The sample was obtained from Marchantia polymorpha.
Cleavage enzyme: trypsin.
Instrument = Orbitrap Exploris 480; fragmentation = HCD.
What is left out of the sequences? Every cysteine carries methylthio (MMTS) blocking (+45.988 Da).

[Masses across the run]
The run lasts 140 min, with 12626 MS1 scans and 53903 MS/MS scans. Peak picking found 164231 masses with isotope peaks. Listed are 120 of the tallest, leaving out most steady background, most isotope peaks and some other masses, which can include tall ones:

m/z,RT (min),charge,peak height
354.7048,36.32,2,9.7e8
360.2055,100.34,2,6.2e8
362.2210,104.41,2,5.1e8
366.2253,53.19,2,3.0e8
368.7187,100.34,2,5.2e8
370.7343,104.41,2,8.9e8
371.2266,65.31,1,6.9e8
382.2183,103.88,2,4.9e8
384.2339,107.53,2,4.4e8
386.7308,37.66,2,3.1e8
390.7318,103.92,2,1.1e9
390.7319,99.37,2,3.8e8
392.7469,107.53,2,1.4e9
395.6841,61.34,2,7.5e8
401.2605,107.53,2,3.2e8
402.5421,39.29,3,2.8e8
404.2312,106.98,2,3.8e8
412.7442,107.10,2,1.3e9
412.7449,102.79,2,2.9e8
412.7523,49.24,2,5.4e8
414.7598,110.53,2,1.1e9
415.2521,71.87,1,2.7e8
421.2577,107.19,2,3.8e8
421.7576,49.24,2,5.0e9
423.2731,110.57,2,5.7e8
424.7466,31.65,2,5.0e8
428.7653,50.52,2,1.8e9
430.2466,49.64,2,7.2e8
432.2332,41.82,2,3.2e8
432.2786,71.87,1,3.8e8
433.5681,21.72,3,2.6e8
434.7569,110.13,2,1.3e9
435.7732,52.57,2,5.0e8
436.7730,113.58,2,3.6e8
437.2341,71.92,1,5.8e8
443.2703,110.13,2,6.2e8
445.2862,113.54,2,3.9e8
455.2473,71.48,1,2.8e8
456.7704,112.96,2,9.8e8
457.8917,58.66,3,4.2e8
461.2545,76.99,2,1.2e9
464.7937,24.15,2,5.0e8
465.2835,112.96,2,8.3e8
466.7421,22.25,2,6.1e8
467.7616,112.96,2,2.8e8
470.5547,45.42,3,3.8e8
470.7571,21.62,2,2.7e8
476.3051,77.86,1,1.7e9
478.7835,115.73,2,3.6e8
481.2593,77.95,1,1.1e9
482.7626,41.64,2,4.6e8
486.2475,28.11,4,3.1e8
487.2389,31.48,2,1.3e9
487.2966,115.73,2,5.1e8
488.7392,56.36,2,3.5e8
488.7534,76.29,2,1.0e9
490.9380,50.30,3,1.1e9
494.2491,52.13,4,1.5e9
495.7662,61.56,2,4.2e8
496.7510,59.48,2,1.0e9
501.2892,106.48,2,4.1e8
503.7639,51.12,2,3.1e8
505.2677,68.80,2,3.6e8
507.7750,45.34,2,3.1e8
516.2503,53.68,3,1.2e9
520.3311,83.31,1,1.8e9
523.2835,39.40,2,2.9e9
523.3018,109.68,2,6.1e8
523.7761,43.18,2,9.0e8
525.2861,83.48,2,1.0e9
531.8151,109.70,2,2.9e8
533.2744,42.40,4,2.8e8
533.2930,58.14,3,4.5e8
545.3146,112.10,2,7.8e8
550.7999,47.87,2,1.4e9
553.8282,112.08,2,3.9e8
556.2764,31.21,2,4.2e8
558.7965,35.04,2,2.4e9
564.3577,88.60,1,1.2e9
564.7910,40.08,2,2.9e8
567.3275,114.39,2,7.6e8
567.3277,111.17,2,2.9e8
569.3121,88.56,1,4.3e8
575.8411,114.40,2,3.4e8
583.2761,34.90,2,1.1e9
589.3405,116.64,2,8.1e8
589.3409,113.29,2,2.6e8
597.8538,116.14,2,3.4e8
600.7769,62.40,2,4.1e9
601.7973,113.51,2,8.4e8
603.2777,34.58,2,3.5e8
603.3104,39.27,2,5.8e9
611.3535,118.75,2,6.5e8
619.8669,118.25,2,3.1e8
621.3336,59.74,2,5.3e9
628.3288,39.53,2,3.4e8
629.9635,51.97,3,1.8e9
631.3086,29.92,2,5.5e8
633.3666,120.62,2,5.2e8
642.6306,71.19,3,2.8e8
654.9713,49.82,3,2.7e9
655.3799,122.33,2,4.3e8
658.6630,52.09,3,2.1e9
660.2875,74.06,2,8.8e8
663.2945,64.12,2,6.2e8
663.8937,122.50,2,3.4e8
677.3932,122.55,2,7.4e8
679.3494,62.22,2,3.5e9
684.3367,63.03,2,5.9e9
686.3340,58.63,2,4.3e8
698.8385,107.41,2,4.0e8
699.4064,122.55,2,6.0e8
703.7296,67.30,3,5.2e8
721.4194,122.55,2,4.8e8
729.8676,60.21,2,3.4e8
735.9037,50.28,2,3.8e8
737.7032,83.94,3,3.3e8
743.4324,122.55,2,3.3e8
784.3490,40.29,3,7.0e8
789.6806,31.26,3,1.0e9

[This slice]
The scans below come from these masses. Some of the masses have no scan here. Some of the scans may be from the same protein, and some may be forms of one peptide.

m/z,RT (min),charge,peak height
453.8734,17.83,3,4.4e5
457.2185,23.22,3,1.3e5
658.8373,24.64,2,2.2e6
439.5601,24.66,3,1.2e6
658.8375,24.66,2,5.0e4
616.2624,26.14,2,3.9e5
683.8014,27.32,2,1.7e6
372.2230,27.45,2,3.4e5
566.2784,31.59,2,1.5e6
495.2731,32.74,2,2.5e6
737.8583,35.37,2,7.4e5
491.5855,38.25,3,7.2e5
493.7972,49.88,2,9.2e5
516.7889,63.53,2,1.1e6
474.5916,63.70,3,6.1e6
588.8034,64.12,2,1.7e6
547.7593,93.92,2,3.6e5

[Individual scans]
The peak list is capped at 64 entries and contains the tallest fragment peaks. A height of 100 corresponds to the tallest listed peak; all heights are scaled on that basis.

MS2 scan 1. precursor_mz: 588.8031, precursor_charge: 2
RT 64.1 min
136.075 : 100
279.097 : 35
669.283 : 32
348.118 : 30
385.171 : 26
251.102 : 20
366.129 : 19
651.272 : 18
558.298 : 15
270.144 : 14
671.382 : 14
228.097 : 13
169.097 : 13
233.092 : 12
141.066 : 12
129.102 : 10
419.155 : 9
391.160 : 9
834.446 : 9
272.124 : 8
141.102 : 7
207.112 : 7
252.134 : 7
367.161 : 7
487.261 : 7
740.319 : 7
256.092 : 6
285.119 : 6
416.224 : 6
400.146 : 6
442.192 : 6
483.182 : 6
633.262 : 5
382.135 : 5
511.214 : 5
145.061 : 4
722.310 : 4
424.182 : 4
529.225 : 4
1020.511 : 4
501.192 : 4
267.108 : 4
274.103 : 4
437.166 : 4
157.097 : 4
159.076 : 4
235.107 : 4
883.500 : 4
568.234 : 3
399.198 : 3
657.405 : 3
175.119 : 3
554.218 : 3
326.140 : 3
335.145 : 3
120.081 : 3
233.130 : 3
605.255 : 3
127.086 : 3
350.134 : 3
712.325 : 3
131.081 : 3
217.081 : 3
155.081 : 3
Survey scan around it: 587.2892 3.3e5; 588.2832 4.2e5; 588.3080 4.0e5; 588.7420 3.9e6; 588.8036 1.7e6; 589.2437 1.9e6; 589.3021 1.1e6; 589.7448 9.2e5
Best hit: GVDAYLAAPGSR (prob. 99%)
Source protein: KRR-R motif-containing protein 1 (AXG93_4689s1300, A0A176WM02)
Fragment matches: a2 at 129.102, imm(Y) at 136.075, b2 at 157.097, y1 at 175.119, b3 at 272.124, internal DAY at 350.134, y4-NH3 at 399.198, y4 at 416.224, y5 at 487.261, y6 at 558.298, y7 at 671.382, y8 at 834.446, y10 at 1020.511

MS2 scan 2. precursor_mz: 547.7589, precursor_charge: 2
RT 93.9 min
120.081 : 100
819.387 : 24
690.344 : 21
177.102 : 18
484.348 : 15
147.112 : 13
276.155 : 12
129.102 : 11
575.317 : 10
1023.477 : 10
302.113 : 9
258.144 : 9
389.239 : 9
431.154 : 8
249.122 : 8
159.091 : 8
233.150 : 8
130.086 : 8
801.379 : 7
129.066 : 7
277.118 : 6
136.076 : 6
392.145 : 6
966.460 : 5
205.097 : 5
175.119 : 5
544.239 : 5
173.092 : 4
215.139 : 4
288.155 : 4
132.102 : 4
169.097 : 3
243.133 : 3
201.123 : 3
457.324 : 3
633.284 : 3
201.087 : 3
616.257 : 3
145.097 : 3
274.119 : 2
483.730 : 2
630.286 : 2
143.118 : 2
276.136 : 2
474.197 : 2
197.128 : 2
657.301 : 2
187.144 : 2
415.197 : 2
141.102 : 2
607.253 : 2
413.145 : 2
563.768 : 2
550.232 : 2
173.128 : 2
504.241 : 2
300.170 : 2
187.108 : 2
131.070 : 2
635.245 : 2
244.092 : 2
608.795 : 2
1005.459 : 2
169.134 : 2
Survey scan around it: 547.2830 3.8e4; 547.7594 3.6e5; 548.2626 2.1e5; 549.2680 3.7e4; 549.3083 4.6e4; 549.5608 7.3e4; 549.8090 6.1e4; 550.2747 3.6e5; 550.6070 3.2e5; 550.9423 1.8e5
Best hit: AGFEDWLEK (prob. 99%)
Source protein: Syndetin C-terminal domain-containing protein (Mp_1g19170, A0AAF6ART3)
Fragment matches: imm(F) at 120.081, b2 at 129.066, y1-H2O at 129.102, y1-NH3 at 130.086, y1 at 147.112, imm(W) at 159.091, internal GF-CO at 177.102, internal GF at 205.097, internal LE-CO at 215.139, internal LE at 243.133, internal FE-CO at 249.122, y2-H2O at 258.144, internal DW-CO at 274.119, b3 at 276.136, y2 at 276.155, internal FE at 277.118, internal WL at 300.170, internal DW at 302.113, y3 at 389.239, internal FED at 392.145, internal EDW-H2O at 413.145, internal DWL at 415.197, internal EDW at 431.154, y7 2+ at 483.730, internal EDWL at 544.239, y4 at 575.317, y5 at 690.344, y6-H2O at 801.379, y6 at 819.387, y7 at 966.460, y8-H2O at 1005.459, y8 at 1023.477

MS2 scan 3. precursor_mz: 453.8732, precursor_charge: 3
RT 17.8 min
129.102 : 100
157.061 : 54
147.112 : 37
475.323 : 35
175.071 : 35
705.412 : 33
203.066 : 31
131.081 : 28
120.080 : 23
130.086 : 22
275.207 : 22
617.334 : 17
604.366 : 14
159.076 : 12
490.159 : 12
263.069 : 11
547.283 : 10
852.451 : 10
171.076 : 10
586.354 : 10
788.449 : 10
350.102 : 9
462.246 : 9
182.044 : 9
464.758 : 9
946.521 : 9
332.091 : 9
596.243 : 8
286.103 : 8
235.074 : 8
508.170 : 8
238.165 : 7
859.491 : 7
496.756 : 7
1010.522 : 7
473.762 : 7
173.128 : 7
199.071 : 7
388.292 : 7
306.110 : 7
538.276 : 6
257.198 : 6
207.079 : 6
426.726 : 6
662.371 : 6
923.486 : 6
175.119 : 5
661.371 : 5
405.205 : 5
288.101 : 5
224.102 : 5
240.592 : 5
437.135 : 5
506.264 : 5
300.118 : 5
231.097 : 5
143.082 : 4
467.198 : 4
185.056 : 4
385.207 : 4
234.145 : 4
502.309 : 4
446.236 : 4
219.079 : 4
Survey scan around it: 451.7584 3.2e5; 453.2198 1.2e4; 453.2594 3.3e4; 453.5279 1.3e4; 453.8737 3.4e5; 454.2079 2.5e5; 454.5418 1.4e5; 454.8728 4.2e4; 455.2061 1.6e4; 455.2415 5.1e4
Best hit: SDM(+15.99)SAM(+15.99)TESLKK (prob. 99%)
Source protein: KRR-R motif-containing protein 1 (AXG93_4689s1300, A0A176WM02)
Fragment matches: y1-H2O at 129.102, y1-NH3 at 130.086, internal SA-CO at 131.081, y1 at 147.112, internal SA at 159.076, a2 at 175.071, b2-H2O at 185.056, b2 at 203.066, internal M(+15.99)S-CO at 207.079, internal AM(+15.99) at 219.079, internal TE at 231.097, internal M(+15.99)S at 235.074, y4 2+ at 238.165, y2-H2O at 257.198, internal DM(+15.99) at 263.069, y2 at 275.207, b3-CH4SO at 286.103, internal M(+15.99)SA-H2O at 288.101, internal M(+15.99)SA at 306.110, b3-H2O at 332.091, b3 at 350.102, y3 at 388.292, y7 2+ at 426.726, b4 at 437.135, y8 2+ at 462.246, y4 at 475.323, b5-H2O at 490.159, y9-H2O 2+ at 496.756, b5 at 508.170, y5-H2O at 586.354, y5 at 604.366, y6 at 705.412, y7-CH4SO at 788.449, y7 at 852.451, y8-CH4SO at 859.491, y8 at 923.486, y9-CH4SO at 946.521, y9 at 1010.522

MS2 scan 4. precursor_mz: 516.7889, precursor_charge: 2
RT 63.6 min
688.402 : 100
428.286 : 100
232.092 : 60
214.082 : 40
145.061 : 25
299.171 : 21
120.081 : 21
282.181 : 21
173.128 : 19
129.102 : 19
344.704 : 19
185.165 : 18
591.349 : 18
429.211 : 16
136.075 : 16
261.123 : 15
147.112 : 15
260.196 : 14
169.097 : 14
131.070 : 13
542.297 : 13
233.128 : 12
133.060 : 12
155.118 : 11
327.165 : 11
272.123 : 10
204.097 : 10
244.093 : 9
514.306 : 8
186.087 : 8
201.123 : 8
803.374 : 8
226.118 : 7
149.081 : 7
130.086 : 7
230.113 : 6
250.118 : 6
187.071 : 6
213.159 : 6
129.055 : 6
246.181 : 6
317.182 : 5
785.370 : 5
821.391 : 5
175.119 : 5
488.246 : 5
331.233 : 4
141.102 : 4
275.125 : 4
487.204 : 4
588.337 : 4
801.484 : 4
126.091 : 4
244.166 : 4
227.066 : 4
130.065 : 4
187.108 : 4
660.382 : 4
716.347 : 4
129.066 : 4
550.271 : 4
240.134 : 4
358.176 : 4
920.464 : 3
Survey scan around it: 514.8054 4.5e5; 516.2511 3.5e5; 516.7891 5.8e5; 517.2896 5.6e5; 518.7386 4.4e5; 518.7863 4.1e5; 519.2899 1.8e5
Best hit: SGSLPYPALK (prob. 99%)
Source protein: TPX2 C-terminal domain-containing protein (AXG93_517s1340, A0A176VI50)
Fragment matches: y1-H2O at 129.102, y1-NH3 at 130.086, imm(Y) at 136.075, internal PA-CO at 141.102, b2 at 145.061, y1 at 147.112, internal PA at 169.097, internal SL-CO at 173.128, internal SL at 201.123, a3 at 204.097, b3-H2O at 214.082, b3 at 232.092, internal PY-CO at 233.128, y2 at 260.196, internal PY at 261.123, internal PAL at 282.181, b4-H2O at 327.165, y3 at 331.233, y6 2+ at 344.704, internal PYP at 358.176, y4 at 428.286, internal PYPA at 429.211, internal PYPAL at 542.297, y5 at 591.349, y6 at 688.402, y7 at 801.484

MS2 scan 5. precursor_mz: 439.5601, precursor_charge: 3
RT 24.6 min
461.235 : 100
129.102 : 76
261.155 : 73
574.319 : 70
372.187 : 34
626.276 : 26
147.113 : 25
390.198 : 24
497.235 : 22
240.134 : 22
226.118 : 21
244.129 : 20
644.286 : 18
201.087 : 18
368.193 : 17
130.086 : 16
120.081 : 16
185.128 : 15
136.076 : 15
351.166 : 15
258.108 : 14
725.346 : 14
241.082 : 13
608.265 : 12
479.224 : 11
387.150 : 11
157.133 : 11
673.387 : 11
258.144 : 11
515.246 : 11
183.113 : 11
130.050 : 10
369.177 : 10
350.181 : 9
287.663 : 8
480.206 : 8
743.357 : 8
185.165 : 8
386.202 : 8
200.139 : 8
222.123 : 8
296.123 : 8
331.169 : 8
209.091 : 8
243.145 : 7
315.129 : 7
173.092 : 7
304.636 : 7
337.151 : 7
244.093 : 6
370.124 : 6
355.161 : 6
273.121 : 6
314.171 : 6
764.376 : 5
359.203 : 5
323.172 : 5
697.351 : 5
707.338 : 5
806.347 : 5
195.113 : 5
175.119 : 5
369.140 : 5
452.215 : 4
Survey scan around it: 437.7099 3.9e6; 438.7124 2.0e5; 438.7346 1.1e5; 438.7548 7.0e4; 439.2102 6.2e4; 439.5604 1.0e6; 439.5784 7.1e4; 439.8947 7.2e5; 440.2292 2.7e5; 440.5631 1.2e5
Best hit: EKQEEVLAENK (prob. 99%)
Source protein: KRR-R motif-containing protein 1 (AXG93_4689s1300, A0A176WM02)
Fragment matches: y1-H2O at 129.102, y1-NH3 at 130.086, y1 at 147.113, internal LA-CO at 157.133, internal AE-CO at 173.092, internal LA at 185.128, internal AE at 201.087, b2-H2O at 240.134, y2-H2O at 243.145, internal EN at 244.093, y2-NH3 at 244.129, internal QE at 258.108, b2 at 258.144, y2 at 261.155, y5 2+ at 287.663, internal LAE at 314.171, internal AEN at 315.129, b3-H2O at 368.193, internal QEE-H2O at 369.140, b3-NH3 at 369.177, y3-H2O at 372.187, b3 at 386.202, internal QEE at 387.150, y3 at 390.198, y4 at 461.235, b4-H2O at 497.235, b4 at 515.246, y5 at 574.319, b5-H2O at 626.276, b5 at 644.286, y6 at 673.387, b6-H2O at 725.346, b6 at 743.357

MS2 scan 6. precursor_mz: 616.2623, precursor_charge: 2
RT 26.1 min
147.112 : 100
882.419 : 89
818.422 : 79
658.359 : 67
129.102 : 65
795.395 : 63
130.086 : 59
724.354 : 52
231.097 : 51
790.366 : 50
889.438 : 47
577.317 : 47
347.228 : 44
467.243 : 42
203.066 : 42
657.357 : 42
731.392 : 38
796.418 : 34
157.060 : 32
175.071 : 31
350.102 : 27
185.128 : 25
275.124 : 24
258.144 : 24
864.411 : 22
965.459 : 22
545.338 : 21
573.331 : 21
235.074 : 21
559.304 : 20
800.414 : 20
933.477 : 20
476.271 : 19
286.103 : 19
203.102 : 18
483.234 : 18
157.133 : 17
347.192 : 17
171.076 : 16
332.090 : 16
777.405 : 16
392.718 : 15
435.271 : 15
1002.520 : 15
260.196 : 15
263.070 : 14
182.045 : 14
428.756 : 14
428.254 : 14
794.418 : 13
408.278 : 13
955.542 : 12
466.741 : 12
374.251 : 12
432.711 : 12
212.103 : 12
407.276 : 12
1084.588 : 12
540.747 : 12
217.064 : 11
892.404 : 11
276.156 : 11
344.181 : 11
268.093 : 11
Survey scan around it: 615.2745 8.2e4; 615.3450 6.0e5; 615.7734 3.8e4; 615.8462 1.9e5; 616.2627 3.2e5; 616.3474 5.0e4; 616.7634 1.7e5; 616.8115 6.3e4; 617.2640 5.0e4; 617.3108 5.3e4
Compared with scan 3, this peptide measures about 128.09 Da lighter. The peaks in common include that scan's b2, b3 and y1. Shifted by that mass: that scan's y3 to 260.196 (y2 here), y4 to 347.228 (y3 here), y5 to 476.271 (y4 here), y6 to 577.317 (y5 here), y7 to 724.354 (y6 here).
Best hit: SDM(+15.99)SAM(+15.99)TESLK (prob. 99%)
Source protein: KRR-R motif-containing protein 1 (AXG93_4689s1300, A0A176WM02)
Fragment matches: y1-H2O at 129.102, y1-NH3 at 130.086, y1 at 147.112, a2 at 175.071, b2 at 203.066, y2 at 260.196, b3-CH4SO at 286.103, b3-H2O at 332.090, y3 at 347.228, b3 at 350.102, y8-H2O 2+ at 432.711, y4 at 476.271, y5-H2O at 559.304, y5 at 577.317, y6 at 724.354, y7-CH4SO at 731.392, y7 at 795.395, y8-CH4SO at 818.422, y8-H2O at 864.411, y8 at 882.419, y9-CH4SO at 965.459

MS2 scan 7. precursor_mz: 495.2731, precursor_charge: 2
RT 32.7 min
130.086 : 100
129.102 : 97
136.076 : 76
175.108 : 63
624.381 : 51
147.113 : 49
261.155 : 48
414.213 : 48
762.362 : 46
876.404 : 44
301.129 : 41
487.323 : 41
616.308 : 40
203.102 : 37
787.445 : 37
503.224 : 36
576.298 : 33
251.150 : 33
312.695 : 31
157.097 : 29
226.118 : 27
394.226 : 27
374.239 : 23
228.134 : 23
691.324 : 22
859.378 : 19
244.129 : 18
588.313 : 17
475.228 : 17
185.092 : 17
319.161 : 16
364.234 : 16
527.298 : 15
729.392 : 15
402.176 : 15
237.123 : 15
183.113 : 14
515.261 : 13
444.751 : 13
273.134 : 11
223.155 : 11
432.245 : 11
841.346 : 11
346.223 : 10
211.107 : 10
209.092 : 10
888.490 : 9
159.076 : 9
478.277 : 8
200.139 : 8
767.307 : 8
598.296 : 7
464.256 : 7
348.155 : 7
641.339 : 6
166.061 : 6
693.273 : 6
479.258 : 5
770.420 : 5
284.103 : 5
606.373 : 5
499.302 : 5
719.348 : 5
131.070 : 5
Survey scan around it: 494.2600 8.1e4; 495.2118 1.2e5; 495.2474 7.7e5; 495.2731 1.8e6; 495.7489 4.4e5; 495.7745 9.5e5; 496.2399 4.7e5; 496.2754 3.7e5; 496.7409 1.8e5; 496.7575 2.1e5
Best hit: TTYHLINK (prob. 99%)
Source protein: glycerate dehydrogenase (AXG93_3384s1960, A0A176WGK2)
Fragment matches: y1-H2O at 129.102, y1-NH3 at 130.086, imm(Y) at 136.076, y1 at 147.113, a2 at 175.108, b2-H2O at 185.092, b2 at 203.102, internal HL-CO at 223.155, y2-NH3 at 244.129, internal HL at 251.150, y2 at 261.155, internal YH-CO at 273.134, internal YH at 301.129, y5 2+ at 312.695, b3-H2O at 348.155, internal HLI at 364.234, y3 at 374.239, y6 2+ at 394.226, internal TYH at 402.176, internal YHL at 414.213, y7 2+ at 444.751, a4 at 475.228, internal HLIN at 478.277, y4 at 487.323, b4 at 503.224, internal TYHL at 515.261, internal YHLI at 527.298, a5 at 588.313, b5-H2O at 598.296, b5 at 616.308, y5 at 624.381, b6 at 729.392, y6-NH3 at 770.420, y6 at 787.445, y7 at 888.490
Probable second peptide in the scan: INADGSLGDK (2+), giving b2 at 228.134, y3 at 319.161, y4 at 432.245, y6 at 576.298, y7 at 691.324, y8 at 762.362, y9 at 876.404

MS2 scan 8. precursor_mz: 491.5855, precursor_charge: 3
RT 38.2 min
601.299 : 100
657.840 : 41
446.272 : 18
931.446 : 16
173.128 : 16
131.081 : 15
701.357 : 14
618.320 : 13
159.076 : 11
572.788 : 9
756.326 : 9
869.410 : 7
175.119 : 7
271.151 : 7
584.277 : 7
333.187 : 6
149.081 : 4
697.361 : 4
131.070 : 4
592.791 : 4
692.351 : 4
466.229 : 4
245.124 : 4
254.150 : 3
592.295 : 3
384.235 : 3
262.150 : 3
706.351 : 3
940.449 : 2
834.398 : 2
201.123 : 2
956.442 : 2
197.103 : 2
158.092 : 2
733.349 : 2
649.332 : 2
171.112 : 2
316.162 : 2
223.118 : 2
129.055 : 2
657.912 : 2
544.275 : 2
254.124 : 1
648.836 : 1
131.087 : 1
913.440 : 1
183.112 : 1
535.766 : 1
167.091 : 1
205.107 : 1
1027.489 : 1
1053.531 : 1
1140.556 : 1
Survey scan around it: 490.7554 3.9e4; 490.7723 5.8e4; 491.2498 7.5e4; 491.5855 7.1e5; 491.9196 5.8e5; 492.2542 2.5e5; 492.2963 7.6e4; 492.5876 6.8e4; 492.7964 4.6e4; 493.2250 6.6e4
Best hit: ASLGGRPTDGDLASR (prob. 99%)
Source protein: TPX2 C-terminal domain-containing protein (AXG93_517s1340, A0A176VI50)
Fragment matches: a2 at 131.081, y1-NH3 at 158.092, b2 at 159.076, internal LG at 171.112, internal SL-CO at 173.128, y1 at 175.119, internal SL-H2O at 183.112, internal SL at 201.123, y2-NH3 at 245.124, b3-H2O at 254.150, y2 at 262.150, internal GGR at 271.151, y3-NH3 at 316.162, y3 at 333.187, internal LGGR at 384.235, y4 at 446.272, y9 2+ at 466.229, y10-NH3 2+ at 535.766, y10 2+ at 544.275, y11 2+ at 572.788, y12-H2O 2+ at 592.295, y12-NH3 2+ at 592.791, y12 2+ at 601.299, y6 at 618.320, y13-H2O 2+ at 648.836, y13-NH3 2+ at 649.332, y13 2+ at 657.840, y14-H2O 2+ at 692.351, y14 2+ at 701.357, y7 at 733.349, y8 at 834.398, y9-H2O at 913.440, y9 at 931.446, b12 at 1140.556

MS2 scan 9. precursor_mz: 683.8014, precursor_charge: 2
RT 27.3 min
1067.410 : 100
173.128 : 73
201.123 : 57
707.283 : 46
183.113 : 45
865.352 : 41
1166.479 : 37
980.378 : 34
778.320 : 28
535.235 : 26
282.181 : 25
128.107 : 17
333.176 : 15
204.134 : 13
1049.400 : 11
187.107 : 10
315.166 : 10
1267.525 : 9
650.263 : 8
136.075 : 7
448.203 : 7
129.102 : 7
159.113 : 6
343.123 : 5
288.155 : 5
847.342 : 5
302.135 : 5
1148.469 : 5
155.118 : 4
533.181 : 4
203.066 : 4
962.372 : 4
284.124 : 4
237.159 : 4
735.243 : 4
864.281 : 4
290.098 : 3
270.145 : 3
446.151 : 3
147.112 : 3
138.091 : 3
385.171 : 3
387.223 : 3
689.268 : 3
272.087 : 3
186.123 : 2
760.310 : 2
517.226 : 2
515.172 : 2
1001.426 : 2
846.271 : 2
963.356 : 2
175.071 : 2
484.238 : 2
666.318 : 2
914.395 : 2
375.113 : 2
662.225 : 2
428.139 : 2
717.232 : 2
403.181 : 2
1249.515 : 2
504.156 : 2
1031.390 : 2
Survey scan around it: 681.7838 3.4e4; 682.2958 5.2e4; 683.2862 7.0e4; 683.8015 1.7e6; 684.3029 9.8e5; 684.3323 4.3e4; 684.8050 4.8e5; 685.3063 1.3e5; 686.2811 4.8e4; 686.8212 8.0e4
Best hit: VTVSDSAGDSDEGK (prob. 99%)
Source protein: TPX2 C-terminal domain-containing protein (AXG93_517s1340, A0A176VI50)
Fragment matches: y1-H2O at 129.102, y1 at 147.112, a2 at 173.128, internal SD-CO at 175.071, b2-H2O at 183.113, y2-H2O at 186.123, y2-NH3 at 187.107, b2 at 201.123, internal SD at 203.066, y2 at 204.134, internal TVS-H2O at 270.145, internal SDS-H2O at 272.087, b3-H2O at 282.181, internal VSD-H2O at 284.124, internal TVS at 288.155, internal SDS at 290.098, internal VSD at 302.135, y3-H2O at 315.166, y3 at 333.176, internal GDSD at 375.113, b4 at 387.223, internal TVSD at 403.181, y4 at 448.203, b5-H2O at 484.238, y5-H2O at 517.226, y5 at 535.235, y6 at 650.263, y7-H2O at 689.268, y7 at 707.283, y8-H2O at 760.310, y8 at 778.320, y9-H2O at 847.342, y9 at 865.352, y10-H2O at 962.372, y10-NH3 at 963.356, y10 at 980.378, y11-H2O at 1049.400, y11 at 1067.410, y12-H2O at 1148.469, y12 at 1166.479, y13-H2O at 1249.515, y13 at 1267.525

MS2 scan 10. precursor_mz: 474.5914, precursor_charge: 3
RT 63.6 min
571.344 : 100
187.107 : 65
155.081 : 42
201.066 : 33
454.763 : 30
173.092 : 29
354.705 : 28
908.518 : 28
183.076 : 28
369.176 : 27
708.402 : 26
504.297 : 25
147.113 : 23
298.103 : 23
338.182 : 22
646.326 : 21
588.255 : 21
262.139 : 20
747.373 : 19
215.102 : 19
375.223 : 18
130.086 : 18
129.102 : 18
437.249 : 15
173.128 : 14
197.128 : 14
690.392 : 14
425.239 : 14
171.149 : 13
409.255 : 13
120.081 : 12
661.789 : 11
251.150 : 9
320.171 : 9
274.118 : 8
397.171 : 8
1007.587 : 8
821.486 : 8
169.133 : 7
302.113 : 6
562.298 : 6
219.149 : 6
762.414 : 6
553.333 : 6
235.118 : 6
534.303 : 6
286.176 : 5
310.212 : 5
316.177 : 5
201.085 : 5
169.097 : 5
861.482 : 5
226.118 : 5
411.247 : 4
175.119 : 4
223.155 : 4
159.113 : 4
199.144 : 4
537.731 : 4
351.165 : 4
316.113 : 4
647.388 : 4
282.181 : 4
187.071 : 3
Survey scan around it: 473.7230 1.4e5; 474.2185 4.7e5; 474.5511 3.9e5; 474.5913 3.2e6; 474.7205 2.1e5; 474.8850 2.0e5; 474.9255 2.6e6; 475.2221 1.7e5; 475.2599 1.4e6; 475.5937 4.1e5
Best hit: EADVVSLHPVLDK (prob. 99%)
Source protein: glycerate dehydrogenase (AXG93_3384s1960, A0A176WGK2)
Fragment matches: y1-H2O at 129.102, y1-NH3 at 130.086, y1 at 147.113, internal VS-CO at 159.113, internal VS-H2O at 169.097, internal PV-CO at 169.133, internal VV-CO at 171.149, a2 at 173.092, b2-H2O at 183.076, internal AD at 187.071, internal VS at 187.107, internal PV at 197.128, internal VV at 199.144, b2 at 201.085, internal DV at 215.102, internal LH-CO at 223.155, internal HP at 235.118, internal LH at 251.150, y2 at 262.139, y5 2+ at 286.176, b3-H2O at 298.103, internal PVL at 310.212, b3 at 316.113, internal SLH-H2O at 320.171, internal SLH at 338.182, y6 2+ at 354.705, y3 at 375.223, b4-H2O at 397.171, y7 2+ at 411.247, internal PVLD at 425.239, internal VSLH at 437.249, y8 2+ at 454.763, y9 2+ at 504.297, y5-H2O at 553.333, y5 at 571.344, y6-H2O at 690.392, y6 at 708.402, y7 at 821.486, y8 at 908.518, y9 at 1007.587

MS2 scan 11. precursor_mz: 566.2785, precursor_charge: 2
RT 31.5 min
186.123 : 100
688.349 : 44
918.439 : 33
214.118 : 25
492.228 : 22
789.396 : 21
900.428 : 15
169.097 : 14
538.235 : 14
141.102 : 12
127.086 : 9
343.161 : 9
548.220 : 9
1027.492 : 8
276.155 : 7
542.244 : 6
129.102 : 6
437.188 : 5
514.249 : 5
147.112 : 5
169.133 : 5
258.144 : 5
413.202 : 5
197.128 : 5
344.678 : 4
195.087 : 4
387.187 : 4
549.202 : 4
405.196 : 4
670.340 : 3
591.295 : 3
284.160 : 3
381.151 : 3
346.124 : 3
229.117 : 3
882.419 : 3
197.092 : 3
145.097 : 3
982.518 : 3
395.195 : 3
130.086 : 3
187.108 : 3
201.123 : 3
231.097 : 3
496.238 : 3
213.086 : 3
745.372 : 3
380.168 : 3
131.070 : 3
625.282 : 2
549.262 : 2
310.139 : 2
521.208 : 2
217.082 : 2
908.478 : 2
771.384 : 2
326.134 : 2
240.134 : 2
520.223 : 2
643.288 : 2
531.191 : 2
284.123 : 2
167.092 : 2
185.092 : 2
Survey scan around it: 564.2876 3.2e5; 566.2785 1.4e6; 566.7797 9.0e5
Best hit: NVETPVSEEK (prob. 99%)
Source protein: KRR-R motif-containing protein 1 (AXG93_4689s1300, A0A176WM02)
Fragment matches: y1-H2O at 129.102, y1-NH3 at 130.086, y1 at 147.112, internal VS-H2O at 169.097, internal PV-CO at 169.133, a2 at 186.123, internal VS at 187.108, b2-NH3 at 197.092, internal PV at 197.128, internal VE-CO at 201.123, internal ET-H2O at 213.086, b2 at 214.118, internal SE at 217.082, internal VE at 229.117, internal ET at 231.097, y2-H2O at 258.144, y2 at 276.155, internal PVS at 284.160, b3-NH3 at 326.134, b3 at 343.161, y6 2+ at 344.678, internal SEE at 346.124, y3-H2O at 387.187, y3 at 405.196, internal PVSE at 413.202, y4 at 492.228, internal PVSEE at 542.244, y5 at 591.295, y6-H2O at 670.340, y6 at 688.349, y7-H2O at 771.384, y7 at 789.396, y8-H2O at 900.428, y8 at 918.439

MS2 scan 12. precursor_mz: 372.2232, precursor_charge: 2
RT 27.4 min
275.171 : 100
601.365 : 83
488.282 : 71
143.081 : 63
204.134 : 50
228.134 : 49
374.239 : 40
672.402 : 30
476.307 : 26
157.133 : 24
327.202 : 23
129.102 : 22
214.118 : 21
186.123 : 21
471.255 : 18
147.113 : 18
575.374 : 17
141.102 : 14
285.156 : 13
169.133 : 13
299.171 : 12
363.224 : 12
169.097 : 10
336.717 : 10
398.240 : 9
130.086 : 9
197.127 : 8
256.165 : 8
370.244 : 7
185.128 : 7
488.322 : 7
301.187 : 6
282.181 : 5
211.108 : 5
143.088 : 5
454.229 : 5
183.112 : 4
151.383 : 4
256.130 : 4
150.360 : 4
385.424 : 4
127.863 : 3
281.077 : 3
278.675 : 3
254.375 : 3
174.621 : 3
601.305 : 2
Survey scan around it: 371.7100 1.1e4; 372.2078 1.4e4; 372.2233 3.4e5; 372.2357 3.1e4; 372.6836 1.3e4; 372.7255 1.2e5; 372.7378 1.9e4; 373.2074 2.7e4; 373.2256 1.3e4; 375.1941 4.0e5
Best hit: AALNVAGK (prob. 99%)
Source protein: glycerate dehydrogenase (AXG93_3384s1960, A0A176WGK2)
Fragment matches: y1-H2O at 129.102, y1-NH3 at 130.086, b2 at 143.081, y1 at 147.113, internal AL-CO at 157.133, internal AL at 185.128, y2-H2O at 186.123, y2 at 204.134, internal NV at 214.118, internal LN at 228.134, b3 at 256.165, y3 at 275.171, internal NVA at 285.156, internal ALN at 299.171, y6 2+ at 301.187, internal LNV at 327.202, y4 at 374.239, internal ALNV at 398.240, y5-NH3 at 471.255, y5 at 488.282, y6 at 601.365, y7 at 672.402

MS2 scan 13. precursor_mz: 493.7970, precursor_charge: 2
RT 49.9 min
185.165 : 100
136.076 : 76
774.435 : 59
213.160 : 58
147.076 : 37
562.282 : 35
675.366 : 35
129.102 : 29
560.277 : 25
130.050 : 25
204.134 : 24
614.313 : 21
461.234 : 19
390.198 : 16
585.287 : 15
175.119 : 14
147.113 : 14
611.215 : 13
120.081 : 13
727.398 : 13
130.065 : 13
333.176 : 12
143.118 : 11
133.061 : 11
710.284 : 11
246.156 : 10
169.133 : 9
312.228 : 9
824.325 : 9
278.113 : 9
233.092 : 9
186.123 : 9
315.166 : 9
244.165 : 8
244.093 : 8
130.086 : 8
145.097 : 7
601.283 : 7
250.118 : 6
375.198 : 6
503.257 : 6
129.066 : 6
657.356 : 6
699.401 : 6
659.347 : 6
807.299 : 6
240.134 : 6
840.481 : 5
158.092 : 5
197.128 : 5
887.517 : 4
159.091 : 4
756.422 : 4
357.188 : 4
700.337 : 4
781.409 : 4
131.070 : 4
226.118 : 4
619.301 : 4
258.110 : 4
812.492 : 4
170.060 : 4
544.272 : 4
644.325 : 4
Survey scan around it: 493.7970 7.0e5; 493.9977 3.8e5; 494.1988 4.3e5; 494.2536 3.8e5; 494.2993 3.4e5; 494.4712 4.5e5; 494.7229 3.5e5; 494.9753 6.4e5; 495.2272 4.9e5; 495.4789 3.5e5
Best hit: VIVLTAGEGK (prob. 99%)
Source protein: Syndetin C-terminal domain-containing protein (Mp_1g19170, A0AAF6ART3)
Fragment matches: internal AG at 129.066, y1-H2O at 129.102, y1-NH3 at 130.086, y1 at 147.113, a2 at 185.165, y2-H2O at 186.123, y2 at 204.134, b2 at 213.160, internal GEG at 244.093, internal AGE at 258.110, b3 at 312.228, y3-H2O at 315.166, y3 at 333.176, y4 at 390.198, y5 at 461.234, y6-H2O at 544.272, y6 at 562.282, y7-H2O at 657.356, y7 at 675.366, y8-H2O at 756.422, y8 at 774.435, a9 at 812.492, b9 at 840.481, y9 at 887.517

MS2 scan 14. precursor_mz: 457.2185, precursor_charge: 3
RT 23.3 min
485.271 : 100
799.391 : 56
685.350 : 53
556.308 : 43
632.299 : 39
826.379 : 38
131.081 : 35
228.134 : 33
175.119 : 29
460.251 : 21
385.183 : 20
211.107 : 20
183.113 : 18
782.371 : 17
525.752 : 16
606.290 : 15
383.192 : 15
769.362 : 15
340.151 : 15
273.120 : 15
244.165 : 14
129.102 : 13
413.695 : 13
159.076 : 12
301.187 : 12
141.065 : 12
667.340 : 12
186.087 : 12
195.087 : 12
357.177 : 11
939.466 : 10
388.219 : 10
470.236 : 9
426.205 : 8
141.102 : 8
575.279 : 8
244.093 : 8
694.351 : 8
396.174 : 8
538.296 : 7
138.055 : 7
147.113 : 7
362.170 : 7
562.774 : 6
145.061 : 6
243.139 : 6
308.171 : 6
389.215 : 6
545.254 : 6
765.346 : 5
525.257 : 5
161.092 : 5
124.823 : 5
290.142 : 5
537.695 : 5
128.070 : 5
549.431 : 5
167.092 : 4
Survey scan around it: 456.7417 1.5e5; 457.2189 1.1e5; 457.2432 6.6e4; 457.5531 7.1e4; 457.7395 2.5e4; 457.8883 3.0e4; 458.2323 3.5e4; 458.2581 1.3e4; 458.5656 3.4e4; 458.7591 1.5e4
Best hit: GTSGQLGHGDAVDR (prob. 99%)
Source protein: RCC1-like domain-containing protein (AXG93_4080s1070, A0A176VV40)
Fragment matches: a2 at 131.081, b2-H2O at 141.065, b2 at 159.076, y1 at 175.119, internal GDA at 244.093, y2-NH3 at 273.120, y2 at 290.142, internal LGH at 308.171, y7 2+ at 385.183, y3 at 389.215, y8 2+ at 413.695, y4 at 460.251, y9 2+ at 470.236, y10-H2O 2+ at 525.257, y10-NH3 2+ at 525.752, y11 2+ at 562.774, y5 at 575.279, y12 2+ at 606.290, y6 at 632.299, y7 at 769.362, y8 at 826.379, y9 at 939.466

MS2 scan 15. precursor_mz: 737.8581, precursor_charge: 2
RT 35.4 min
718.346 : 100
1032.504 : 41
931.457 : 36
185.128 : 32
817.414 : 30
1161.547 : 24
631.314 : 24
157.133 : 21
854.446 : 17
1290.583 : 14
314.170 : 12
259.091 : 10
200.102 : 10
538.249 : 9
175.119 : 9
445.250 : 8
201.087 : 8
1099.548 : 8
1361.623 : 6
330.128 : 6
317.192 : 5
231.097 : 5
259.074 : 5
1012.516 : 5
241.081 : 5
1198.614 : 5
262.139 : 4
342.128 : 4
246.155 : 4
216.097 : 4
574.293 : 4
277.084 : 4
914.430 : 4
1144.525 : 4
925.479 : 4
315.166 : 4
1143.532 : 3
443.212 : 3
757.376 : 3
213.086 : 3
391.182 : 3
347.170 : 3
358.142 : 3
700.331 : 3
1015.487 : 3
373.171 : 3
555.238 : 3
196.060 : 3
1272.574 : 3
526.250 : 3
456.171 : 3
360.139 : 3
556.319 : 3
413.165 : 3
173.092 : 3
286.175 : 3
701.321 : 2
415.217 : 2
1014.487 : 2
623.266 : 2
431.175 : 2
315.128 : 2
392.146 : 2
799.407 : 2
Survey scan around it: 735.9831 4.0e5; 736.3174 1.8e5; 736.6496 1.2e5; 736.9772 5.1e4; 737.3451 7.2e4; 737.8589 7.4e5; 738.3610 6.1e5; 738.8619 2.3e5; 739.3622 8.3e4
Best hit: LAEETNVSGEQAAR (prob. 99%)
Source protein: BSD domain-containing protein (AXG93_4170s1080, A0A176VM29)
Fragment matches: a2 at 157.133, internal AE-CO at 173.092, y1 at 175.119, b2 at 185.128, internal QA at 200.102, internal AE at 201.087, internal ET-H2O at 213.086, internal TN at 216.097, internal ET at 231.097, internal EE-H2O at 241.081, y2 at 246.155, internal EE at 259.091, a3 at 286.175, b3 at 314.170, internal GEQ at 315.128, internal TNV at 315.166, y3 at 317.192, internal AEE at 330.128, internal EET-H2O at 342.128, internal EET at 360.139, internal VSGE at 373.171, a4 at 415.217, internal AEET at 431.175, b4 at 443.212, y4 at 445.250, b5-H2O at 526.250, y5 at 574.293, y6 at 631.314, y7-H2O at 700.331, y7-NH3 at 701.321, y7 at 718.346, b7 at 757.376, y8-H2O at 799.407, y8 at 817.414, y9-NH3 at 914.430, y9 at 931.457, y10-H2O at 1014.487, y10-NH3 at 1015.487, y10 at 1032.504, y11-H2O at 1143.532, y11-NH3 at 1144.525, y11 at 1161.547, y12-H2O at 1272.574, y12 at 1290.583, y13 at 1361.623

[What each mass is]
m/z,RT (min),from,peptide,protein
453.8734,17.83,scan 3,SDM(+15.99)SAM(+15.99)TESLKK,KRR-R motif-containing protein 1 (A0A176WM02)
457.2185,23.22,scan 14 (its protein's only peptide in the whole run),GTSGQLGHGDAVDR,RCC1-like domain-containing protein (A0A176VV40) (rests on one peptide)
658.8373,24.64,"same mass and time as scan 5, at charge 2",EKQEEVLAENK,KRR-R motif-containing protein 1 (A0A176WM02)
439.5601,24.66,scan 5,EKQEEVLAENK,KRR-R motif-containing protein 1 (A0A176WM02)
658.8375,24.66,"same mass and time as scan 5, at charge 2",EKQEEVLAENK,KRR-R motif-containing protein 1 (A0A176WM02)
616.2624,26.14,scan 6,SDM(+15.99)SAM(+15.99)TESLK,KRR-R motif-containing protein 1 (A0A176WM02)
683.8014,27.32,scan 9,VTVSDSAGDSDEGK,TPX2 C-terminal domain-containing protein (A0A176VI50)
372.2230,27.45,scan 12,AALNVAGK,glycerate dehydrogenase (A0A176WGK2)
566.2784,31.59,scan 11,NVETPVSEEK,KRR-R motif-containing protein 1 (A0A176WM02)
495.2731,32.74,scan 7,TTYHLINK,glycerate dehydrogenase (A0A176WGK2)
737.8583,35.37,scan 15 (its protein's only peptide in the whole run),LAEETNVSGEQAAR,BSD domain-containing protein (A0A176VM29) (rests on one peptide)
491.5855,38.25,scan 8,ASLGGRPTDGDLASR,TPX2 C-terminal domain-containing protein (A0A176VI50)
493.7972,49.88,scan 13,VIVLTAGEGK,Syndetin C-terminal domain-containing protein (A0AAF6ART3)
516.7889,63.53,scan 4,SGSLPYPALK,TPX2 C-terminal domain-containing protein (A0A176VI50)
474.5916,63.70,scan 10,EADVVSLHPVLDK,glycerate dehydrogenase (A0A176WGK2)
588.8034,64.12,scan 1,GVDAYLAAPGSR,KRR-R motif-containing protein 1 (A0A176WM02)
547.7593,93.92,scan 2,AGFEDWLEK,Syndetin C-terminal domain-containing protein (A0AAF6ART3)

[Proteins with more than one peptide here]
- Scans 1, 3, 5, 6 and 11: 5 peptides of KRR-R motif-containing protein 1 (AXG93_4689s1300, A0A176WM02). These scans cover residues 309-319, 352-363, 379-390 and 405-414 of its 425 residues.
- Scans 2 and 13: 2 peptides of Syndetin C-terminal domain-containing protein (Mp_1g19170, A0AAF6ART3). These scans cover residues 653-661 and 673-682 of its 1114 residues.
- Scans 4, 8 and 9: 3 peptides of TPX2 C-terminal domain-containing protein (AXG93_517s1340, A0A176VI50). These scans cover residues 248-262, 312-321 and 515-528 of its 636 residues.
- Scans 7, 10 and 12: 3 peptides of glycerate dehydrogenase (AXG93_3384s1960, A0A176WGK2). These scans cover residues 290-310 and 409-416 of its 463 residues.